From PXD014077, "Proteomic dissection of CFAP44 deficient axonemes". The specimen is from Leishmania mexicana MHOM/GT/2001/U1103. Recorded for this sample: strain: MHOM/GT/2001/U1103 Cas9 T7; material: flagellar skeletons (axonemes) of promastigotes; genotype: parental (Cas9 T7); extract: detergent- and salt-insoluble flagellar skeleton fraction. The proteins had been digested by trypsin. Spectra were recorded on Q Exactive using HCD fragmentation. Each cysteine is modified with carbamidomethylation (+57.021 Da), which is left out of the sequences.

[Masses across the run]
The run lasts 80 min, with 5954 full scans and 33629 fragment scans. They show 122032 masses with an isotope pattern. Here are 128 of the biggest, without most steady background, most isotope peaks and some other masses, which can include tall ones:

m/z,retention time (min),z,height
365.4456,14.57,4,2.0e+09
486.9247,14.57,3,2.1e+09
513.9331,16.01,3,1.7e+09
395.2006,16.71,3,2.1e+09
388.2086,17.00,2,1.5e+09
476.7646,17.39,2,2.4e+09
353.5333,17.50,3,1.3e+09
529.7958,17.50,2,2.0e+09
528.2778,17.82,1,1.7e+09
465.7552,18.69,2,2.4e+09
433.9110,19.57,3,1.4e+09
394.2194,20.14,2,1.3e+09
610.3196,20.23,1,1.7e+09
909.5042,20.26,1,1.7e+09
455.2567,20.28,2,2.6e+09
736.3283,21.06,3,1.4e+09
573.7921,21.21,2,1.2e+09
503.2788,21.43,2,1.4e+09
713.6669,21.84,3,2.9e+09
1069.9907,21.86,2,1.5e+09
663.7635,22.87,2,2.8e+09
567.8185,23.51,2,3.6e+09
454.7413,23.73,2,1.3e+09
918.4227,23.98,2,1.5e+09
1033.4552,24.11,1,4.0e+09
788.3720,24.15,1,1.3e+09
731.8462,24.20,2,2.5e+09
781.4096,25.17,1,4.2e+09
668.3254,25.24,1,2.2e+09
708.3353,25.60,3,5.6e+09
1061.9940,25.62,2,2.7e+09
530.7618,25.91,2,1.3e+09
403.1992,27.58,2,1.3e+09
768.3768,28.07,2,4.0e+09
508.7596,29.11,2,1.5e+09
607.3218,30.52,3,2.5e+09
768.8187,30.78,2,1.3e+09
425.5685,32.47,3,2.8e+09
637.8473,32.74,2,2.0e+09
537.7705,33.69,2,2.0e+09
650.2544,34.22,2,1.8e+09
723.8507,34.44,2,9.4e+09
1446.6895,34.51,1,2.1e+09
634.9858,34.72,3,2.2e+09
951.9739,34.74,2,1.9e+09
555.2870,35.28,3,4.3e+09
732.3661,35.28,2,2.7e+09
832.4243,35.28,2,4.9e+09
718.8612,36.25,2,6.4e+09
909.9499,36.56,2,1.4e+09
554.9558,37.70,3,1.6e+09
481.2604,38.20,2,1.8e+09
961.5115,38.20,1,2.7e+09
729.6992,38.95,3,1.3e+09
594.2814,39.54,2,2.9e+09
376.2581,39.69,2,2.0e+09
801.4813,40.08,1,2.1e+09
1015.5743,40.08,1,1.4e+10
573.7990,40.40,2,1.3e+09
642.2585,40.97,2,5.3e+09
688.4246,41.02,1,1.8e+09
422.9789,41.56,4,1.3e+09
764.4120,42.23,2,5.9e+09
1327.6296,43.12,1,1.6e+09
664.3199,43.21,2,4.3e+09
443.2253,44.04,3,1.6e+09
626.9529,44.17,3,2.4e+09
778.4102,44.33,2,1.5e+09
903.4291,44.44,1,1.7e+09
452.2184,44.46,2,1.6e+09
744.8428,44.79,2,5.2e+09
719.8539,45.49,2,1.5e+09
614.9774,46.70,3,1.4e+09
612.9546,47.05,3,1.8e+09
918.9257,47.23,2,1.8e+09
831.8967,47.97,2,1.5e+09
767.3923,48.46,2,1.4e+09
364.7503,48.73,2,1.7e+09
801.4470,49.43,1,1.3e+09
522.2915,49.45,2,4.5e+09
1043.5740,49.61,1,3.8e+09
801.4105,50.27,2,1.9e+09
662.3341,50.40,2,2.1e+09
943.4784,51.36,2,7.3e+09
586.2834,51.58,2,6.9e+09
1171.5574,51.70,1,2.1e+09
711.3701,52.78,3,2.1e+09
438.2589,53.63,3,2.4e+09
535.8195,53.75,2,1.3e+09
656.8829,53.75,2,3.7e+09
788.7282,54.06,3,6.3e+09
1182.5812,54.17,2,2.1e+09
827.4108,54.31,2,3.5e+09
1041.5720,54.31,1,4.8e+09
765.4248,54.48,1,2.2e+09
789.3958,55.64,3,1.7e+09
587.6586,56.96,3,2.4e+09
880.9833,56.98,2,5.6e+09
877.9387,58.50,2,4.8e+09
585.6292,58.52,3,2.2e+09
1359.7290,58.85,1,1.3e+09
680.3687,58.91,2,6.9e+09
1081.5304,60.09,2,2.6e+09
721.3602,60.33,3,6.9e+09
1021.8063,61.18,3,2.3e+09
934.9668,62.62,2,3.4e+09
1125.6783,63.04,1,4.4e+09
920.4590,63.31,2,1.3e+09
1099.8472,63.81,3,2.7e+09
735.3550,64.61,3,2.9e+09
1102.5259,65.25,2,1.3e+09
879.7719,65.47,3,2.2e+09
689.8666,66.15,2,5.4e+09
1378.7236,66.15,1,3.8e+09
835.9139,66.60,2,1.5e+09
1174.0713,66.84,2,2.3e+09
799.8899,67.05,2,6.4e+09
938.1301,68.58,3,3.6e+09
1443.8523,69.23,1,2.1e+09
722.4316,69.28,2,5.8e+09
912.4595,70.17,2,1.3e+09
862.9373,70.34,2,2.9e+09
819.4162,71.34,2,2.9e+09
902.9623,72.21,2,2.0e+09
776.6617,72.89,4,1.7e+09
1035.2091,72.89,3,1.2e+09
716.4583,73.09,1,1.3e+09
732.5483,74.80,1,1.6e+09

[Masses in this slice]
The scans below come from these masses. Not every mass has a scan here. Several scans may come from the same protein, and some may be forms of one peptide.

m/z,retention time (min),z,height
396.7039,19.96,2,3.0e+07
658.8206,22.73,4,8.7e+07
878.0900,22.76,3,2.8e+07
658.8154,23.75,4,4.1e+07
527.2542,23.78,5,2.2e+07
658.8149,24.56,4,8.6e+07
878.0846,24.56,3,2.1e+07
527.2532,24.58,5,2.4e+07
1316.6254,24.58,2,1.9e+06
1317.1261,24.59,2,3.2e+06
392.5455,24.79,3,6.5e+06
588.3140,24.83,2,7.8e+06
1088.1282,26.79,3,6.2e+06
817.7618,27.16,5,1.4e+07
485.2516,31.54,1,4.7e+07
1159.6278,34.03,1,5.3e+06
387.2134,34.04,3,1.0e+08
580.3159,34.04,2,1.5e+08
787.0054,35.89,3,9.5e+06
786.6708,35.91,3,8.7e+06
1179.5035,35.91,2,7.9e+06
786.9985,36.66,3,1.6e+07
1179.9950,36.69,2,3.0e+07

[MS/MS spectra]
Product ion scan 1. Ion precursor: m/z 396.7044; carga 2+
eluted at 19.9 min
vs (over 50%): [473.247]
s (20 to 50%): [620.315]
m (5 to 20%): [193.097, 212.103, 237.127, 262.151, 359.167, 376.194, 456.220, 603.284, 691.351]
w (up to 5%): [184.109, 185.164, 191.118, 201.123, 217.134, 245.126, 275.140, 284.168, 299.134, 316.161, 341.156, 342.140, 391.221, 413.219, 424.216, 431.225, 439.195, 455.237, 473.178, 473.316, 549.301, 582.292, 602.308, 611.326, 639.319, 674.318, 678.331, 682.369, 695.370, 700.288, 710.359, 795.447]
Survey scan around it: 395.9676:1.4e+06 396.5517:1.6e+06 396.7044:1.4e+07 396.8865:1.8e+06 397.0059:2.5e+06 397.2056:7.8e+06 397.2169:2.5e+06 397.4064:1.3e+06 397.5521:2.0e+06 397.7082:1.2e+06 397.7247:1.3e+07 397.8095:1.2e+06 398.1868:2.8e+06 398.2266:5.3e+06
Possible sequences: {"TAFPNSR": "99%"}
From: Uncharacterized protein (LMXM_30_1680, E9B1W8)
Marked peaks: y2 = 262.151; y3 = 376.194; y4 = 473.247; y4++ = 237.127; y5 = 620.315; y6 = 691.351; y2-NH3 = 245.126; y3-NH3 = 359.167; y4-H2O = 455.237; y4-NH3 = 456.220; y5-H2O = 602.308; y5-NH3 = 603.284; internal-PN-CO = 184.109; internal-PN = 212.103; internal-PNS = 299.134

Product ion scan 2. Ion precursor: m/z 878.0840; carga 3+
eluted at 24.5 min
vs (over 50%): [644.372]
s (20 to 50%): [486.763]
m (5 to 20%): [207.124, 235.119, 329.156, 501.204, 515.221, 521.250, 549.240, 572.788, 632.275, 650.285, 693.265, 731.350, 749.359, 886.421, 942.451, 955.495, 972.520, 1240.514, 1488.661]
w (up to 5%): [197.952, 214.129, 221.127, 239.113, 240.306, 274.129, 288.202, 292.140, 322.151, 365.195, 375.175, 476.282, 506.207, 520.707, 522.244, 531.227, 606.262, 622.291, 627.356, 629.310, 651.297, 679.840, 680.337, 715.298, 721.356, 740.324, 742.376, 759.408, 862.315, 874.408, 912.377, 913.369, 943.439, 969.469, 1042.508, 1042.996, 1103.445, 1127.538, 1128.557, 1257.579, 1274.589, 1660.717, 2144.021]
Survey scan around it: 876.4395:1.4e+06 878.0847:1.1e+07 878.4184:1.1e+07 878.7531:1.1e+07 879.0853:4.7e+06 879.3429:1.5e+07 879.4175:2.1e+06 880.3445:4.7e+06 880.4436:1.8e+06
Possible sequences: {"AADGPHTVHTTADVDGN(deam)GRDPATSIR": "90%"}
From: Uncharacterized protein (LMXM_30_1680, E9B1W8)
Marked peaks: y2 = 288.202; y4 = 476.282; y6 = 644.372; y7 = 759.408; y9 = 972.520; y9++ = 486.763; y11++ = 572.788; y13++ = 679.840; y18++ = 942.451; y20++ = 1042.508; b6 = 549.240; b7 = 650.285; b8 = 749.359; b9 = 886.421; b13 = 1274.589; b15 = 1488.661; b17 = 1660.717; y6-NH3 = 627.356; y7-NH3 = 742.376; y9-NH3 = 955.495; y11-NH3 = 1127.538; b6-H2O = 531.227; b7-H2O = 632.275; b8-H2O = 731.350; b10-H2O = 969.469; a7 = 622.291; internal-PH-CO = 207.124; internal-GR = 214.129; internal-PH = 235.119; internal-HT = 239.113; internal-GPH = 292.140; internal-N(deam)GR = 329.156; y13++ M+1 = 680.337

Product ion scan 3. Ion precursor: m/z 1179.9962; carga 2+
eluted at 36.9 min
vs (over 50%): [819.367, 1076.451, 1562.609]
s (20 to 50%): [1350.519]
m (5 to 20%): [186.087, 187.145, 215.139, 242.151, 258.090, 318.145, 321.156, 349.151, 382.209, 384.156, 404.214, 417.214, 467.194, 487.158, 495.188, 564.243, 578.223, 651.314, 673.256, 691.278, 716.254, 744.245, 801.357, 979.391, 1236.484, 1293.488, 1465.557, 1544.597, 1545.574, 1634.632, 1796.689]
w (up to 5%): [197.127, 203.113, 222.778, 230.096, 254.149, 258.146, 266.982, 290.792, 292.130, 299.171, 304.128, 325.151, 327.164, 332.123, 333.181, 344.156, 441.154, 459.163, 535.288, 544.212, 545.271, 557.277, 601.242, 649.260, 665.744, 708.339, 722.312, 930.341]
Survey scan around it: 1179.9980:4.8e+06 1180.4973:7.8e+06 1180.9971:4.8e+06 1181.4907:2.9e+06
Possible sequences: {"TLQGYYAPN(deam)GGCPCPGTCGAEK": "99%"}
From: Uncharacterized protein (LMXM_30_1680, E9B1W8)
Marked peaks: y4 = 404.214; y5 = 564.243; y7 = 722.312; y8 = 819.367; y9 = 979.391; y10 = 1076.451; y11 = 1236.484; y12 = 1293.488; y13 = 1350.519; y14 = 1465.557; y15 = 1562.609; y17 = 1796.689; b2 = 215.139; y2-H2O = 258.146; y8-H2O = 801.357; y15-H2O = 1544.597; y15-NH3 = 1545.574; b2-H2O = 197.127; b4-H2O = 382.209; b5-H2O = 545.271; b6-H2O = 708.339; a2 = 187.145; internal-QG = 186.087; internal-CP-CO = 230.096; internal-LQ = 242.151; internal-CP = 258.090; internal-LQG = 299.171; internal-QGY = 349.151; internal-GYY = 384.156; internal-PN(deam)GGC = 487.158

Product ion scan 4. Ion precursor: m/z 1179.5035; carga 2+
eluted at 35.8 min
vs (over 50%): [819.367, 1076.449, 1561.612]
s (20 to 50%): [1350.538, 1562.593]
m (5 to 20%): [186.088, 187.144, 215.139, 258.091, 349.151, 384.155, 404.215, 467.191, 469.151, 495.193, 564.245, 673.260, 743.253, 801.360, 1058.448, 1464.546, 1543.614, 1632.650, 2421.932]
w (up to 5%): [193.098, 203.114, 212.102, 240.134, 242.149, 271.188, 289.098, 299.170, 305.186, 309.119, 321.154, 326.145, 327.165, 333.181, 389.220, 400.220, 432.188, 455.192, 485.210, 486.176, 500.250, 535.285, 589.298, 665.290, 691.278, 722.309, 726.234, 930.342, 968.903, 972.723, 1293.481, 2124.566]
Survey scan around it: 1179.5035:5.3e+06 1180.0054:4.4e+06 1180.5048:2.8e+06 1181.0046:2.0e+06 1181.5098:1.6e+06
Relative to scan 3, the neutral mass is about 0.99 Da lighter. Shared peaks include scan 3's b2, y4, y5, y7, y8, y10, y12 and y13. Shifted by that mass: scan 3's y14 to 1464.546, y15 to 1561.612.
Possible sequences: {"TLQGYYAPNGGCPCPGTCGAEK": "99%"}
From: Uncharacterized protein (LMXM_30_1680, E9B1W8)
Marked peaks: y4 = 404.215; y5 = 564.245; y6 = 665.290; y7 = 722.309; y8 = 819.367; y10 = 1076.449; y12 = 1293.481; y13 = 1350.538; y14 = 1464.546; y15 = 1561.612; y16 = 1632.650; b2 = 215.139; b4 = 400.220; y8-H2O = 801.360; y10-H2O = 1058.448; y15-H2O = 1543.614; a2 = 187.144; internal-QG = 186.088; internal-PN = 212.102; internal-LQ = 242.149; internal-CP = 258.091; internal-CGA = 289.098; internal-LQG = 299.170; internal-PNGG = 326.145; internal-QGY = 349.151; internal-GYY = 384.155; internal-GYYA = 455.192; internal-PNGGC = 486.176

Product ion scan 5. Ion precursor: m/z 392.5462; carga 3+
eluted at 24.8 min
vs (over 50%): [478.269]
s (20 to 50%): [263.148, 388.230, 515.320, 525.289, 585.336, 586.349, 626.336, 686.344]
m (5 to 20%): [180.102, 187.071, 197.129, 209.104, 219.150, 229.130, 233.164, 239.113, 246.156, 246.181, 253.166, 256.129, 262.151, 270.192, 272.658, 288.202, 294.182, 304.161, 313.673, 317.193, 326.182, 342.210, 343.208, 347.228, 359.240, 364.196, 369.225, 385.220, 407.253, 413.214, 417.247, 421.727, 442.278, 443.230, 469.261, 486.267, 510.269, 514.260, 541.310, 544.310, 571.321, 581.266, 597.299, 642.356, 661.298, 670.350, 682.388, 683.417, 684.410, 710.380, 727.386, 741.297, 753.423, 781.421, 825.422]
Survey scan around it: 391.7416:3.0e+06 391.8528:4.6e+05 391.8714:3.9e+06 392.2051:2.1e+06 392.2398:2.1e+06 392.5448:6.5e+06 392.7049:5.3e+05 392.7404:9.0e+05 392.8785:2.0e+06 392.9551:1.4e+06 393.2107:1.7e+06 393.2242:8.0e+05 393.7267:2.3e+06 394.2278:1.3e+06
Possible sequences: {"GVLRDEM(ox)LAR": "90%"}
From: Uncharacterized protein (LMXM_30_1680, E9B1W8)
Marked peaks: y2 = 246.156; y3 = 359.240; y8++ = 510.269; b5 = 541.310; b6 = 670.350; y2-NH3 = 229.130; y3-NH3 = 342.210; y4-CH4SO = 442.278; y5-CH4SO = 571.321; y6-CH4SO = 686.344; y8-CH4SO++ = 478.269; b5-H2O++ = 262.151; a6 = 642.356

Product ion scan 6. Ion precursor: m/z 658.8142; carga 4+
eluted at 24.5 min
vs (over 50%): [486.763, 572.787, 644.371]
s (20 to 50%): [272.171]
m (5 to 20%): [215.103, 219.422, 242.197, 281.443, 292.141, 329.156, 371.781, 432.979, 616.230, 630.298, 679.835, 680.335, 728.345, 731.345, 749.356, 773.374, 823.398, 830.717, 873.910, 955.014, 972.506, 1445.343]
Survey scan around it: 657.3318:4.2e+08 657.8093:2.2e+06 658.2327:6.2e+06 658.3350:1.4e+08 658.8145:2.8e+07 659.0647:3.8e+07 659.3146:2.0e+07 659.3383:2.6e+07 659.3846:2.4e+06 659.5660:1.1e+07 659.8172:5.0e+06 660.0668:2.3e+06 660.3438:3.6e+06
Same neutral mass as scan 2, at another charge and at about the same time. The peaks in common include that scan's b8, y6, y9++, y11++ and y13++.
Possible sequences: {"AADGPHTVHTTADVDGN(deam)GRDPATSIR": "90%"}
From: Uncharacterized protein (LMXM_30_1680, E9B1W8)
Marked peaks: y6 = 644.371; y9++ = 486.763; y11++ = 572.787; y12++ = 630.298; y13++ = 679.835; y16++ = 823.398; y17++ = 873.910; y22+++ = 773.374; y24+++ = 830.717; b8 = 749.356; y14-H2O++ = 728.345; b8-H2O = 731.345; internal-DV = 215.103; internal-GPH = 292.141; internal-N(deam)GR = 329.156; y13++ M+1 = 680.335

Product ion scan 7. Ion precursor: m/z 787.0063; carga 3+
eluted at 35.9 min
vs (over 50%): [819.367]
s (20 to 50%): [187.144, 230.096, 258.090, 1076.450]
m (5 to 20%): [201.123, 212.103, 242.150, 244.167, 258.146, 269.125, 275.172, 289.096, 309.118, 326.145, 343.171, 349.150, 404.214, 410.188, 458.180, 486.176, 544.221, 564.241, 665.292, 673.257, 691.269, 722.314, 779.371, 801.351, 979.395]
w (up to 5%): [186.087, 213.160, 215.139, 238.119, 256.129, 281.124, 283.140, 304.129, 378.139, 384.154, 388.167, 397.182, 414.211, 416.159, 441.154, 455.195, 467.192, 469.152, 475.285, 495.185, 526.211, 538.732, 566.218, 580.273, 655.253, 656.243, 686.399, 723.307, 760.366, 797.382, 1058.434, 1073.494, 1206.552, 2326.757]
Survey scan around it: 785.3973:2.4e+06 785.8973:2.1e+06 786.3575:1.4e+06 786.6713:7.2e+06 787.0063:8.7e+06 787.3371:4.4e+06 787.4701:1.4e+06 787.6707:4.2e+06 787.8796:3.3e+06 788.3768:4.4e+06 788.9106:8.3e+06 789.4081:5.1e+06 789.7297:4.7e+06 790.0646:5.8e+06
Possible sequences: {"TLQGYYAPNGGCPCPGTCGAEK as its M+1 isotope": "85%", "something else": "15%"}
From: Uncharacterized protein (LMXM_30_1680, E9B1W8)
Marked peaks: y4 = 404.214; y5 = 564.241; y6 = 665.292; y7 = 722.314; y8 = 819.367; y8++ = 410.188; y9 = 979.395; y10 = 1076.450; y10++ = 538.732; b2 = 215.139; b7 = 797.382; y2-H2O = 258.146; y8-H2O = 801.351; y10-H2O = 1058.434; b7-H2O = 779.371; a2 = 187.144; internal-QG = 186.087; internal-PN = 212.103; internal-CP-CO = 230.096; internal-PGT-H2O = 238.119; internal-LQ = 242.150; internal-PGT = 256.129; internal-CP = 258.090; internal-PNG = 269.125; internal-APN = 283.140; internal-CGA = 289.096; internal-PNGG = 326.145; internal-QGY = 349.150; internal-GYY = 384.154; internal-CPGT = 416.159; internal-GYYA = 455.195; internal-PNGGC = 486.176; internal-PGTCGA = 544.221

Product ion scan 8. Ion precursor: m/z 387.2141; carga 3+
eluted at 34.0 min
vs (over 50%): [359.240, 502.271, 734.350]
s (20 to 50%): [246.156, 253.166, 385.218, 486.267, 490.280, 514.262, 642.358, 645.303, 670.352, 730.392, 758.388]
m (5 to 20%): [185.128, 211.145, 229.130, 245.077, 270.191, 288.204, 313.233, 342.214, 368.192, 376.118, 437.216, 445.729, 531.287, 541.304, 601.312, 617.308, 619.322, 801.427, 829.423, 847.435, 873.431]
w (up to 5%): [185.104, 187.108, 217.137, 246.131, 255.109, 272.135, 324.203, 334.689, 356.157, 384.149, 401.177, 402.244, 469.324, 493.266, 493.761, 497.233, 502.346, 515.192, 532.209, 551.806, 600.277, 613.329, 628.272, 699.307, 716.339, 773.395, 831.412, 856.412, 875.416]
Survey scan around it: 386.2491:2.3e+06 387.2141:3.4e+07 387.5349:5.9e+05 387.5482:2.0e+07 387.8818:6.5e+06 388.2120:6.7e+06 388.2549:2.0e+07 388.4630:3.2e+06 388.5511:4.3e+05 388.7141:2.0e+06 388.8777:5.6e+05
Relative to scan 5, the neutral mass is about 16.00 Da lighter. Shared peaks include scan 5's b5, b6, y2 and y3. Shifted by that mass, divided by the ion's charge: that scan's y8++ to 502.271.
Possible sequences: {"GVLRDEMLAR": "99%"}
From: Uncharacterized protein (LMXM_30_1680, E9B1W8)
Marked peaks: y2 = 246.156; y3 = 359.240; y4 = 490.280; y5 = 619.322; y6 = 734.350; y7++ = 445.729; y8++ = 502.271; y9++ = 551.806; b5 = 541.304; b6 = 670.352; y2-NH3 = 229.130; y3-NH3 = 342.214; y5-H2O = 601.312; y6-H2O = 716.339; y7-NH3 = 873.431; y7-NH3++ = 437.216; y8-NH3++ = 493.761; a6 = 642.358; internal-LA = 185.128; internal-DE = 245.077; internal-LR = 270.191; internal-RD = 272.135; internal-DEM = 376.118; internal-LRD = 385.218; internal-RDE = 401.177; internal-LRDE = 514.262

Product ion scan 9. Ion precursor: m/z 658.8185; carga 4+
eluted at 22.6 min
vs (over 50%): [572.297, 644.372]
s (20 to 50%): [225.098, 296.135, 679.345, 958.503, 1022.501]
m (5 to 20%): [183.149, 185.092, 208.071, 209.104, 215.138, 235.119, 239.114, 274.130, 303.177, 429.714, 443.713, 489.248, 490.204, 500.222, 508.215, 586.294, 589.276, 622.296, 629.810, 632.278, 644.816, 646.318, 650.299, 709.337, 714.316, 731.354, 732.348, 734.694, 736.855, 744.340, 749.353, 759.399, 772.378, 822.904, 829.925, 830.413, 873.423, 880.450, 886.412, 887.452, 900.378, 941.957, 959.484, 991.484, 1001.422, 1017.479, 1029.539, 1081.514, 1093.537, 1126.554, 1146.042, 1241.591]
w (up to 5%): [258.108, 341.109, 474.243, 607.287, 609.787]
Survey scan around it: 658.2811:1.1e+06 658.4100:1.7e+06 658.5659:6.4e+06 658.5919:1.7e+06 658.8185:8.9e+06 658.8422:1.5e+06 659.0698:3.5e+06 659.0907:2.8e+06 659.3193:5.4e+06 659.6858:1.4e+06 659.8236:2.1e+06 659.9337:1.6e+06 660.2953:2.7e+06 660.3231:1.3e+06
Possible sequences: {"AADGPHTVHTTADVDGNGRDPATSIR as its M+1 isotope": "99%"}
From: Uncharacterized protein (LMXM_30_1680, E9B1W8)
Marked peaks: y6 = 644.372; y7 = 759.399; y11++ = 572.297; y12++ = 629.810; y13++ = 679.345; y14++ = 736.855; y15++ = 772.378; y16++ = 822.904; y17++ = 873.423; y18++ = 941.957; y19++ = 991.484; b3 = 258.108; b7 = 650.299; b8 = 749.353; b9 = 886.412; b9++ = 443.713; y11-NH3 = 1126.554; y12-NH3 = 1241.591; b7-H2O = 632.278; b8-H2O = 731.354; a7 = 622.296; internal-PH = 235.119; internal-HT = 239.114

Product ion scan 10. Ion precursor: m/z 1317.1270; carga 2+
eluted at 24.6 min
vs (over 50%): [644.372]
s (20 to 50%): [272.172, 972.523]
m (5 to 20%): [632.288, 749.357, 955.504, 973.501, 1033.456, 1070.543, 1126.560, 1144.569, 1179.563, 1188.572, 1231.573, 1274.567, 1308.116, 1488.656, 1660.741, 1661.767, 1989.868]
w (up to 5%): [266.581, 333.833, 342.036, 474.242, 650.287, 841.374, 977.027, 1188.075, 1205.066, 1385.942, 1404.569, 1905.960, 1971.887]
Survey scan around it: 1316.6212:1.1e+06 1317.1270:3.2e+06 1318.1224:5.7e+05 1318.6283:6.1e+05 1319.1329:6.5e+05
Possible sequences: {"AADGPHTVHTTADVDGN(deam)GRDPATSIR as its M+1 isotope": "90%"}
From: Uncharacterized protein (LMXM_30_1680, E9B1W8)
Marked peaks: y6 = 644.372; y9 = 972.523; y11 = 1144.569; y23++ = 1188.075; b7 = 650.287; b8 = 749.357; b13 = 1274.567; b15 = 1488.656; b17 = 1660.741; y9-NH3 = 955.504; y11-H2O = 1126.560; y23-NH3++ = 1179.563; b7-H2O = 632.288; precursor-NH3++ = 1308.116; y23++ M+1 = 1188.572

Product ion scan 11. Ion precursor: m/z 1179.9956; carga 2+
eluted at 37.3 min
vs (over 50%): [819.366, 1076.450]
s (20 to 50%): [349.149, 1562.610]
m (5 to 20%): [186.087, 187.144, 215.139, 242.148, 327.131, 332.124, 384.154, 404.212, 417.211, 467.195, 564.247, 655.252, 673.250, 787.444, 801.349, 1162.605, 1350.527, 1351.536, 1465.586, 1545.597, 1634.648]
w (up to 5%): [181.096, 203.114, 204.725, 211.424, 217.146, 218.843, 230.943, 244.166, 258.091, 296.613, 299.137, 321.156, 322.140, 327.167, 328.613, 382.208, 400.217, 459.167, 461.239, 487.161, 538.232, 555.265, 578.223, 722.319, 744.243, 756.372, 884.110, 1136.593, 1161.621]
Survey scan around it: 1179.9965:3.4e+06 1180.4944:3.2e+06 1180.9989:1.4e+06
The same precursor as scan 3 and at about the same time. Shared peaks include scan 3's b2, y4, y5, y7, y8, y10, y13 and y15.
Possible sequences: {"TLQGYYAPN(deam)GGCPCPGTCGAEK": "90%"}
From: Uncharacterized protein (LMXM_30_1680, E9B1W8)
Marked peaks: y4 = 404.212; y5 = 564.247; y7 = 722.319; y8 = 819.366; y10 = 1076.450; y13 = 1350.527; y15 = 1562.610; b2 = 215.139; b4 = 400.217; y8-H2O = 801.349; y15-NH3 = 1545.597; b4-H2O = 382.208; a2 = 187.144; internal-QG = 186.087; internal-LQ = 242.148; internal-CP = 258.091; internal-YY-CO = 299.137; internal-YY = 327.131; internal-QGY = 349.149; internal-GYY = 384.154; internal-PN(deam)GGC = 487.161; y13 M+1 = 1351.536

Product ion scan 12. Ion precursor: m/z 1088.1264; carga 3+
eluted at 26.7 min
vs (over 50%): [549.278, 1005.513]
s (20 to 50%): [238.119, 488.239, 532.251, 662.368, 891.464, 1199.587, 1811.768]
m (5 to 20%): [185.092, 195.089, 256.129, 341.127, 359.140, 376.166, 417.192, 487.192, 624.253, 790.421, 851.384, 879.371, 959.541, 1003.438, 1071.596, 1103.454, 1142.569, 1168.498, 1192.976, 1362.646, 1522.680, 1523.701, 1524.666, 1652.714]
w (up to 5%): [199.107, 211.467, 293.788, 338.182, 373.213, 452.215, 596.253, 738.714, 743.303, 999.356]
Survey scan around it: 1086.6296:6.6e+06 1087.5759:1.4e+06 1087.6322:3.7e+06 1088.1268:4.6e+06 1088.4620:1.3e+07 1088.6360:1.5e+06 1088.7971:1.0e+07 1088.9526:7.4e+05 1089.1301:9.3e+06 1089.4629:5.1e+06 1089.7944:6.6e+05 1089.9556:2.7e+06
Possible sequences: {"PSAPTCQHGSYHQCECYGHNTQLPNYR": "99%"}
From: Uncharacterized protein (LMXM_30_1680, E9B1W8)
Marked peaks: y2 = 338.182; y4 = 549.278; y5 = 662.368; y6 = 790.421; y7 = 891.464; y8 = 1005.513; y9 = 1142.569; y10 = 1199.587; y11 = 1362.646; y12 = 1522.680; y14 = 1811.768; b2 = 185.092; b3 = 256.129; b8 = 879.371; y4-NH3 = 532.251; b3-H2O = 238.119; b6-H2O = 596.253; b11-H2O = 1168.498; a8 = 851.384; internal-HG = 195.089; internal-PT = 199.107; internal-PTC-H2O = 341.127; internal-PTC = 359.140; internal-PTCQH = 624.253

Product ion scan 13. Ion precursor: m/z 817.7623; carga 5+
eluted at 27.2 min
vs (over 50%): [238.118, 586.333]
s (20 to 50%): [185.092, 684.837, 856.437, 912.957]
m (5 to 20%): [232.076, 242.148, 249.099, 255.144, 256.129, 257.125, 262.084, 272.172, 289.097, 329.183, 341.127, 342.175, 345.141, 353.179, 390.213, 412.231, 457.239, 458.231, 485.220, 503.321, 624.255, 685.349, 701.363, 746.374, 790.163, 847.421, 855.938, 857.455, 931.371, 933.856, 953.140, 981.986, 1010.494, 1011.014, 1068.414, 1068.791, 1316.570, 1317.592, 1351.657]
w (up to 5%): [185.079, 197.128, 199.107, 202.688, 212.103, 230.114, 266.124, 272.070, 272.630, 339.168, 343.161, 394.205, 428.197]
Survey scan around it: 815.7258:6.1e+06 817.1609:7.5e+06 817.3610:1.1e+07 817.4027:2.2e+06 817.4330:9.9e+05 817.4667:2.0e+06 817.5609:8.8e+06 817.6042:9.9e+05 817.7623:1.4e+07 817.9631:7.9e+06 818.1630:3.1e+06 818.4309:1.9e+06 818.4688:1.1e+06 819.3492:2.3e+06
Possible sequences: {"PSAPTCQHGSYHQCECYGHN(deam)TQLPNYRHDISNPR as its M+2 isotope": "45%", "PSAPTCQHGSYHQCECYGHNTQLPNYRHDISNPR as its M+3 isotope": "40%", "something else": "15%"}
Deamidation and a 13C precursor both add about 1 Da.
From: Uncharacterized protein (LMXM_30_1680, E9B1W8)
Marked peaks for the first candidate: y2 = 272.172; y5 = 586.333; y6 = 701.363; y11++ = 684.837; y14++ = 855.938; y16++ = 981.986; y17++ = 1010.494; y21++ = 1316.570; y26+++ = 1068.791; b2 = 185.092; b3 = 256.129; b4 = 353.179; y2-NH3 = 255.144; y6-H2O++ = 342.175; y11-NH3 = 1351.657; y14-NH3++ = 847.421; b3-H2O = 238.118; internal-PT = 199.107; internal-PN = 212.103; internal-TQ = 230.114; internal-QL = 242.148; internal-TC = 262.084; internal-QH = 266.124; internal-CQ = 289.097; internal-N(deam)TQ = 345.141; internal-PTCQH = 624.255; y14++ M+1 = 856.437

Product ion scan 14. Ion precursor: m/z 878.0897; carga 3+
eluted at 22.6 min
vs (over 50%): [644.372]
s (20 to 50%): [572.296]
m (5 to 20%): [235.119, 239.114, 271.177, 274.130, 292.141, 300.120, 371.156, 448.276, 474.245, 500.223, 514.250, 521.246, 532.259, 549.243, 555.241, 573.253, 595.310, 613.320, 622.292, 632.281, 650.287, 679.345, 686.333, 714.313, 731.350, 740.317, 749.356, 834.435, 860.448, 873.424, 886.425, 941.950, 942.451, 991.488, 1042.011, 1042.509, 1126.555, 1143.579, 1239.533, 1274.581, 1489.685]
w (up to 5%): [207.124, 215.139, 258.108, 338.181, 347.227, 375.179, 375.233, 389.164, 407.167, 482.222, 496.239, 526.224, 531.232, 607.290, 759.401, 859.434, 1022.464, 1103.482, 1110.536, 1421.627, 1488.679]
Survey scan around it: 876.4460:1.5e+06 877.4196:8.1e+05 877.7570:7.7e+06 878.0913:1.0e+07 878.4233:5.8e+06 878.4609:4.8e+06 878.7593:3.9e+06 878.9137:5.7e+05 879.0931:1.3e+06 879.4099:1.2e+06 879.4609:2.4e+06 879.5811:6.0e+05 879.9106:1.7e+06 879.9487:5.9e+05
Possible sequences: {"AADGPHTVHTTADVDGNGRDPATSIR as its M+1 isotope": "90%"}
From: Uncharacterized protein (LMXM_30_1680, E9B1W8)
Marked peaks: y3 = 375.233; y6 = 644.372; y7 = 759.401; y11 = 1143.579; y11++ = 572.296; y13++ = 679.345; y17++ = 873.424; y18++ = 941.950; y19++ = 991.488; y20++ = 1042.011; y21++ = 1110.536; b3 = 258.108; b6 = 549.243; b7 = 650.287; b8 = 749.356; b8++ = 375.179; b9 = 886.425; b13 = 1274.581; b15 = 1488.679; y2-NH3 = 271.177; y11-NH3 = 1126.555; b6-H2O = 531.232; b7-H2O = 632.281; b8-H2O = 731.350; a6 = 521.246; a7 = 622.292; internal-PH-CO = 207.124; internal-PH = 235.119; internal-HT = 239.114; internal-GPH = 292.141; internal-HTV = 338.181; internal-TTAD = 389.164; internal-DGPH = 407.167; y18++ M+1 = 942.451; y20++ M+1 = 1042.509; b15 M+1 = 1489.685

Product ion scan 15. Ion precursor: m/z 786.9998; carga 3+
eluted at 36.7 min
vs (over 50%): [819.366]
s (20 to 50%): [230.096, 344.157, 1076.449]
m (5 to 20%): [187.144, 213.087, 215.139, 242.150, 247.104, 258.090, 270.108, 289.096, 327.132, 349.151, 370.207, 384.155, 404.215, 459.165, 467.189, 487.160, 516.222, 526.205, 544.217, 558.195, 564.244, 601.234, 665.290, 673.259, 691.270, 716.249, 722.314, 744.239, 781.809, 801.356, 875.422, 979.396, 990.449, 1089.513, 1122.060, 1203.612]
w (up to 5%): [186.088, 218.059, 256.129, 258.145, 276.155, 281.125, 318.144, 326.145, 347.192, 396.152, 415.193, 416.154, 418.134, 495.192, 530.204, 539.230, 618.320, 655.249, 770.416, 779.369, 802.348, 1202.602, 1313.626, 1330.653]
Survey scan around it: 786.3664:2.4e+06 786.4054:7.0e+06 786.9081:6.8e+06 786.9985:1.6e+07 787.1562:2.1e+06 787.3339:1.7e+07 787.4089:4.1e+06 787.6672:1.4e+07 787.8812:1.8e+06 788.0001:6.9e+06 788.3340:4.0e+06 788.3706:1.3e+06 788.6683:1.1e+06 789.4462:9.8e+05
The same neutral mass as scan 3, in a different charge state and at about the same time. Recurring here: that scan's b2, y4, y5, y7, y8, y9 and y10.
Possible sequences: {"TLQGYYAPN(deam)GGCPCPGTCGAEK": "90%"}
From: Uncharacterized protein (LMXM_30_1680, E9B1W8)
Marked peaks: y2 = 276.155; y3 = 347.192; y4 = 404.215; y5 = 564.244; y6 = 665.290; y7 = 722.314; y8 = 819.366; y9 = 979.396; y10 = 1076.449; y15++ = 781.809; b2 = 215.139; y2-H2O = 258.145; y8-H2O = 801.356; b7-H2O = 779.369; a2 = 187.144; internal-PGT = 256.129; internal-PN(deam)G = 270.108; internal-CGA = 289.096; internal-PN(deam)GG = 327.132; internal-QGY = 349.151; internal-GYY = 384.155; internal-PN(deam)GGC = 487.160; internal-PGTCGA = 544.217

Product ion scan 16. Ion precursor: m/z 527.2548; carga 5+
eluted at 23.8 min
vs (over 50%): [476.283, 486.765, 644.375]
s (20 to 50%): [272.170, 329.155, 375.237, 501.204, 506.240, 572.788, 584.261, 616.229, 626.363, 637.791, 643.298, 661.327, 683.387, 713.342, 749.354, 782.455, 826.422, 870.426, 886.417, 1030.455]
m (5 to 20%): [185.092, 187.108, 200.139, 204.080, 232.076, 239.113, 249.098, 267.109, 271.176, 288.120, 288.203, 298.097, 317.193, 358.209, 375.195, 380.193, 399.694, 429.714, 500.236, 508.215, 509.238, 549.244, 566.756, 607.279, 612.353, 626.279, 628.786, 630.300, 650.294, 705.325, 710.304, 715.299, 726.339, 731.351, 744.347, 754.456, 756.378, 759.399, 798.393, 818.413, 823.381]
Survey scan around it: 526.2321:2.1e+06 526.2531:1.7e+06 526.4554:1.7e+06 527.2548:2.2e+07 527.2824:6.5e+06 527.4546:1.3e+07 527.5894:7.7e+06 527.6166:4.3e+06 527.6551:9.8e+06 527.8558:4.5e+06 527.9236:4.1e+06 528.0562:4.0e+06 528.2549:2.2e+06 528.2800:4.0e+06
Same neutral mass as scan 2, in a different charge state. Shared peaks include scan 2's b8, b9, y2, y4, y6, y7, y9++ and y11++.
Possible sequences: {"AADGPHTVHTTADVDGN(deam)GRDPATSIR": "98%"}
From: Uncharacterized protein (LMXM_30_1680, E9B1W8)
Marked peaks: y2 = 288.203; y3 = 375.237; y4 = 476.283; y6 = 644.375; y7 = 759.399; y9++ = 486.765; y11++ = 572.788; y12++ = 630.300; y16++ = 823.381; b6 = 549.244; b7 = 650.294; b8 = 749.354; b9 = 886.417; b13++ = 637.791; y2-NH3 = 271.176; y3-NH3 = 358.209; y6-H2O = 626.363; b8-H2O = 731.351; b13-H2O++ = 628.786; internal-HT = 239.113; internal-TAD = 288.120; internal-N(deam)GR = 329.155

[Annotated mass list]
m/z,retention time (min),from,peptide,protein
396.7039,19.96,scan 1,TAFPNSR,Uncharacterized protein (E9B1W8)
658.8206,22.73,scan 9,AADGPHTVHTTADVDGNGRDPATSIR as its M+1 isotope,Uncharacterized protein (E9B1W8)
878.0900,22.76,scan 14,AADGPHTVHTTADVDGNGRDPATSIR as its M+1 isotope,Uncharacterized protein (E9B1W8)
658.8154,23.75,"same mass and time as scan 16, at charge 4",AADGPHTVHTTADVDGN(deam)GRDPATSIR,Uncharacterized protein (E9B1W8)
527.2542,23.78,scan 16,AADGPHTVHTTADVDGN(deam)GRDPATSIR,Uncharacterized protein (E9B1W8)
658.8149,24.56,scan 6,AADGPHTVHTTADVDGN(deam)GRDPATSIR,Uncharacterized protein (E9B1W8)
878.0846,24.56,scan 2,AADGPHTVHTTADVDGN(deam)GRDPATSIR,Uncharacterized protein (E9B1W8)
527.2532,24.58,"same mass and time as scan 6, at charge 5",AADGPHTVHTTADVDGN(deam)GRDPATSIR,Uncharacterized protein (E9B1W8)
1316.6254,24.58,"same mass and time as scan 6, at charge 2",AADGPHTVHTTADVDGN(deam)GRDPATSIR,Uncharacterized protein (E9B1W8)
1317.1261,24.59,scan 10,AADGPHTVHTTADVDGN(deam)GRDPATSIR as its M+1 isotope,Uncharacterized protein (E9B1W8)
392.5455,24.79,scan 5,GVLRDEM(ox)LAR,Uncharacterized protein (E9B1W8)
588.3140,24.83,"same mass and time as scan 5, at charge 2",GVLRDEM(ox)LAR,Uncharacterized protein (E9B1W8)
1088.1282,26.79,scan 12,PSAPTCQHGSYHQCECYGHNTQLPNYR,Uncharacterized protein (E9B1W8)
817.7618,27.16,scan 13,PSAPTCQHGSYHQCECYGHN(deam)TQLPNYRHDISNPR as its M+2 isotope (uncertain),Uncharacterized protein (E9B1W8)
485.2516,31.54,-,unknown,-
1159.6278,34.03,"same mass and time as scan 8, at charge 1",GVLRDEMLAR,Uncharacterized protein (E9B1W8)
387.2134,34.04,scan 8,GVLRDEMLAR,Uncharacterized protein (E9B1W8)
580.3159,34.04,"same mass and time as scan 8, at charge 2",GVLRDEMLAR,Uncharacterized protein (E9B1W8)
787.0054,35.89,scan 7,TLQGYYAPNGGCPCPGTCGAEK as its M+1 isotope,Uncharacterized protein (E9B1W8)
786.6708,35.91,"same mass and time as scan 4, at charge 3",TLQGYYAPNGGCPCPGTCGAEK,Uncharacterized protein (E9B1W8)
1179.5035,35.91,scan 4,TLQGYYAPNGGCPCPGTCGAEK,Uncharacterized protein (E9B1W8)
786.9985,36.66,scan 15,TLQGYYAPN(deam)GGCPCPGTCGAEK,Uncharacterized protein (E9B1W8)
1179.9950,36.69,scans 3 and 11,TLQGYYAPN(deam)GGCPCPGTCGAEK,Uncharacterized protein (E9B1W8)

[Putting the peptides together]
- Scans 1, 2, 3, 4, 5, 6, 7, 8, 9, 10, 11, 12, 13, 14, 15 and 16: 6 peptides of Uncharacterized protein (LMXM_30_1680, E9B1W8). These scans cover residues 2-57, 79-111 and 156-165 of its 275 residues.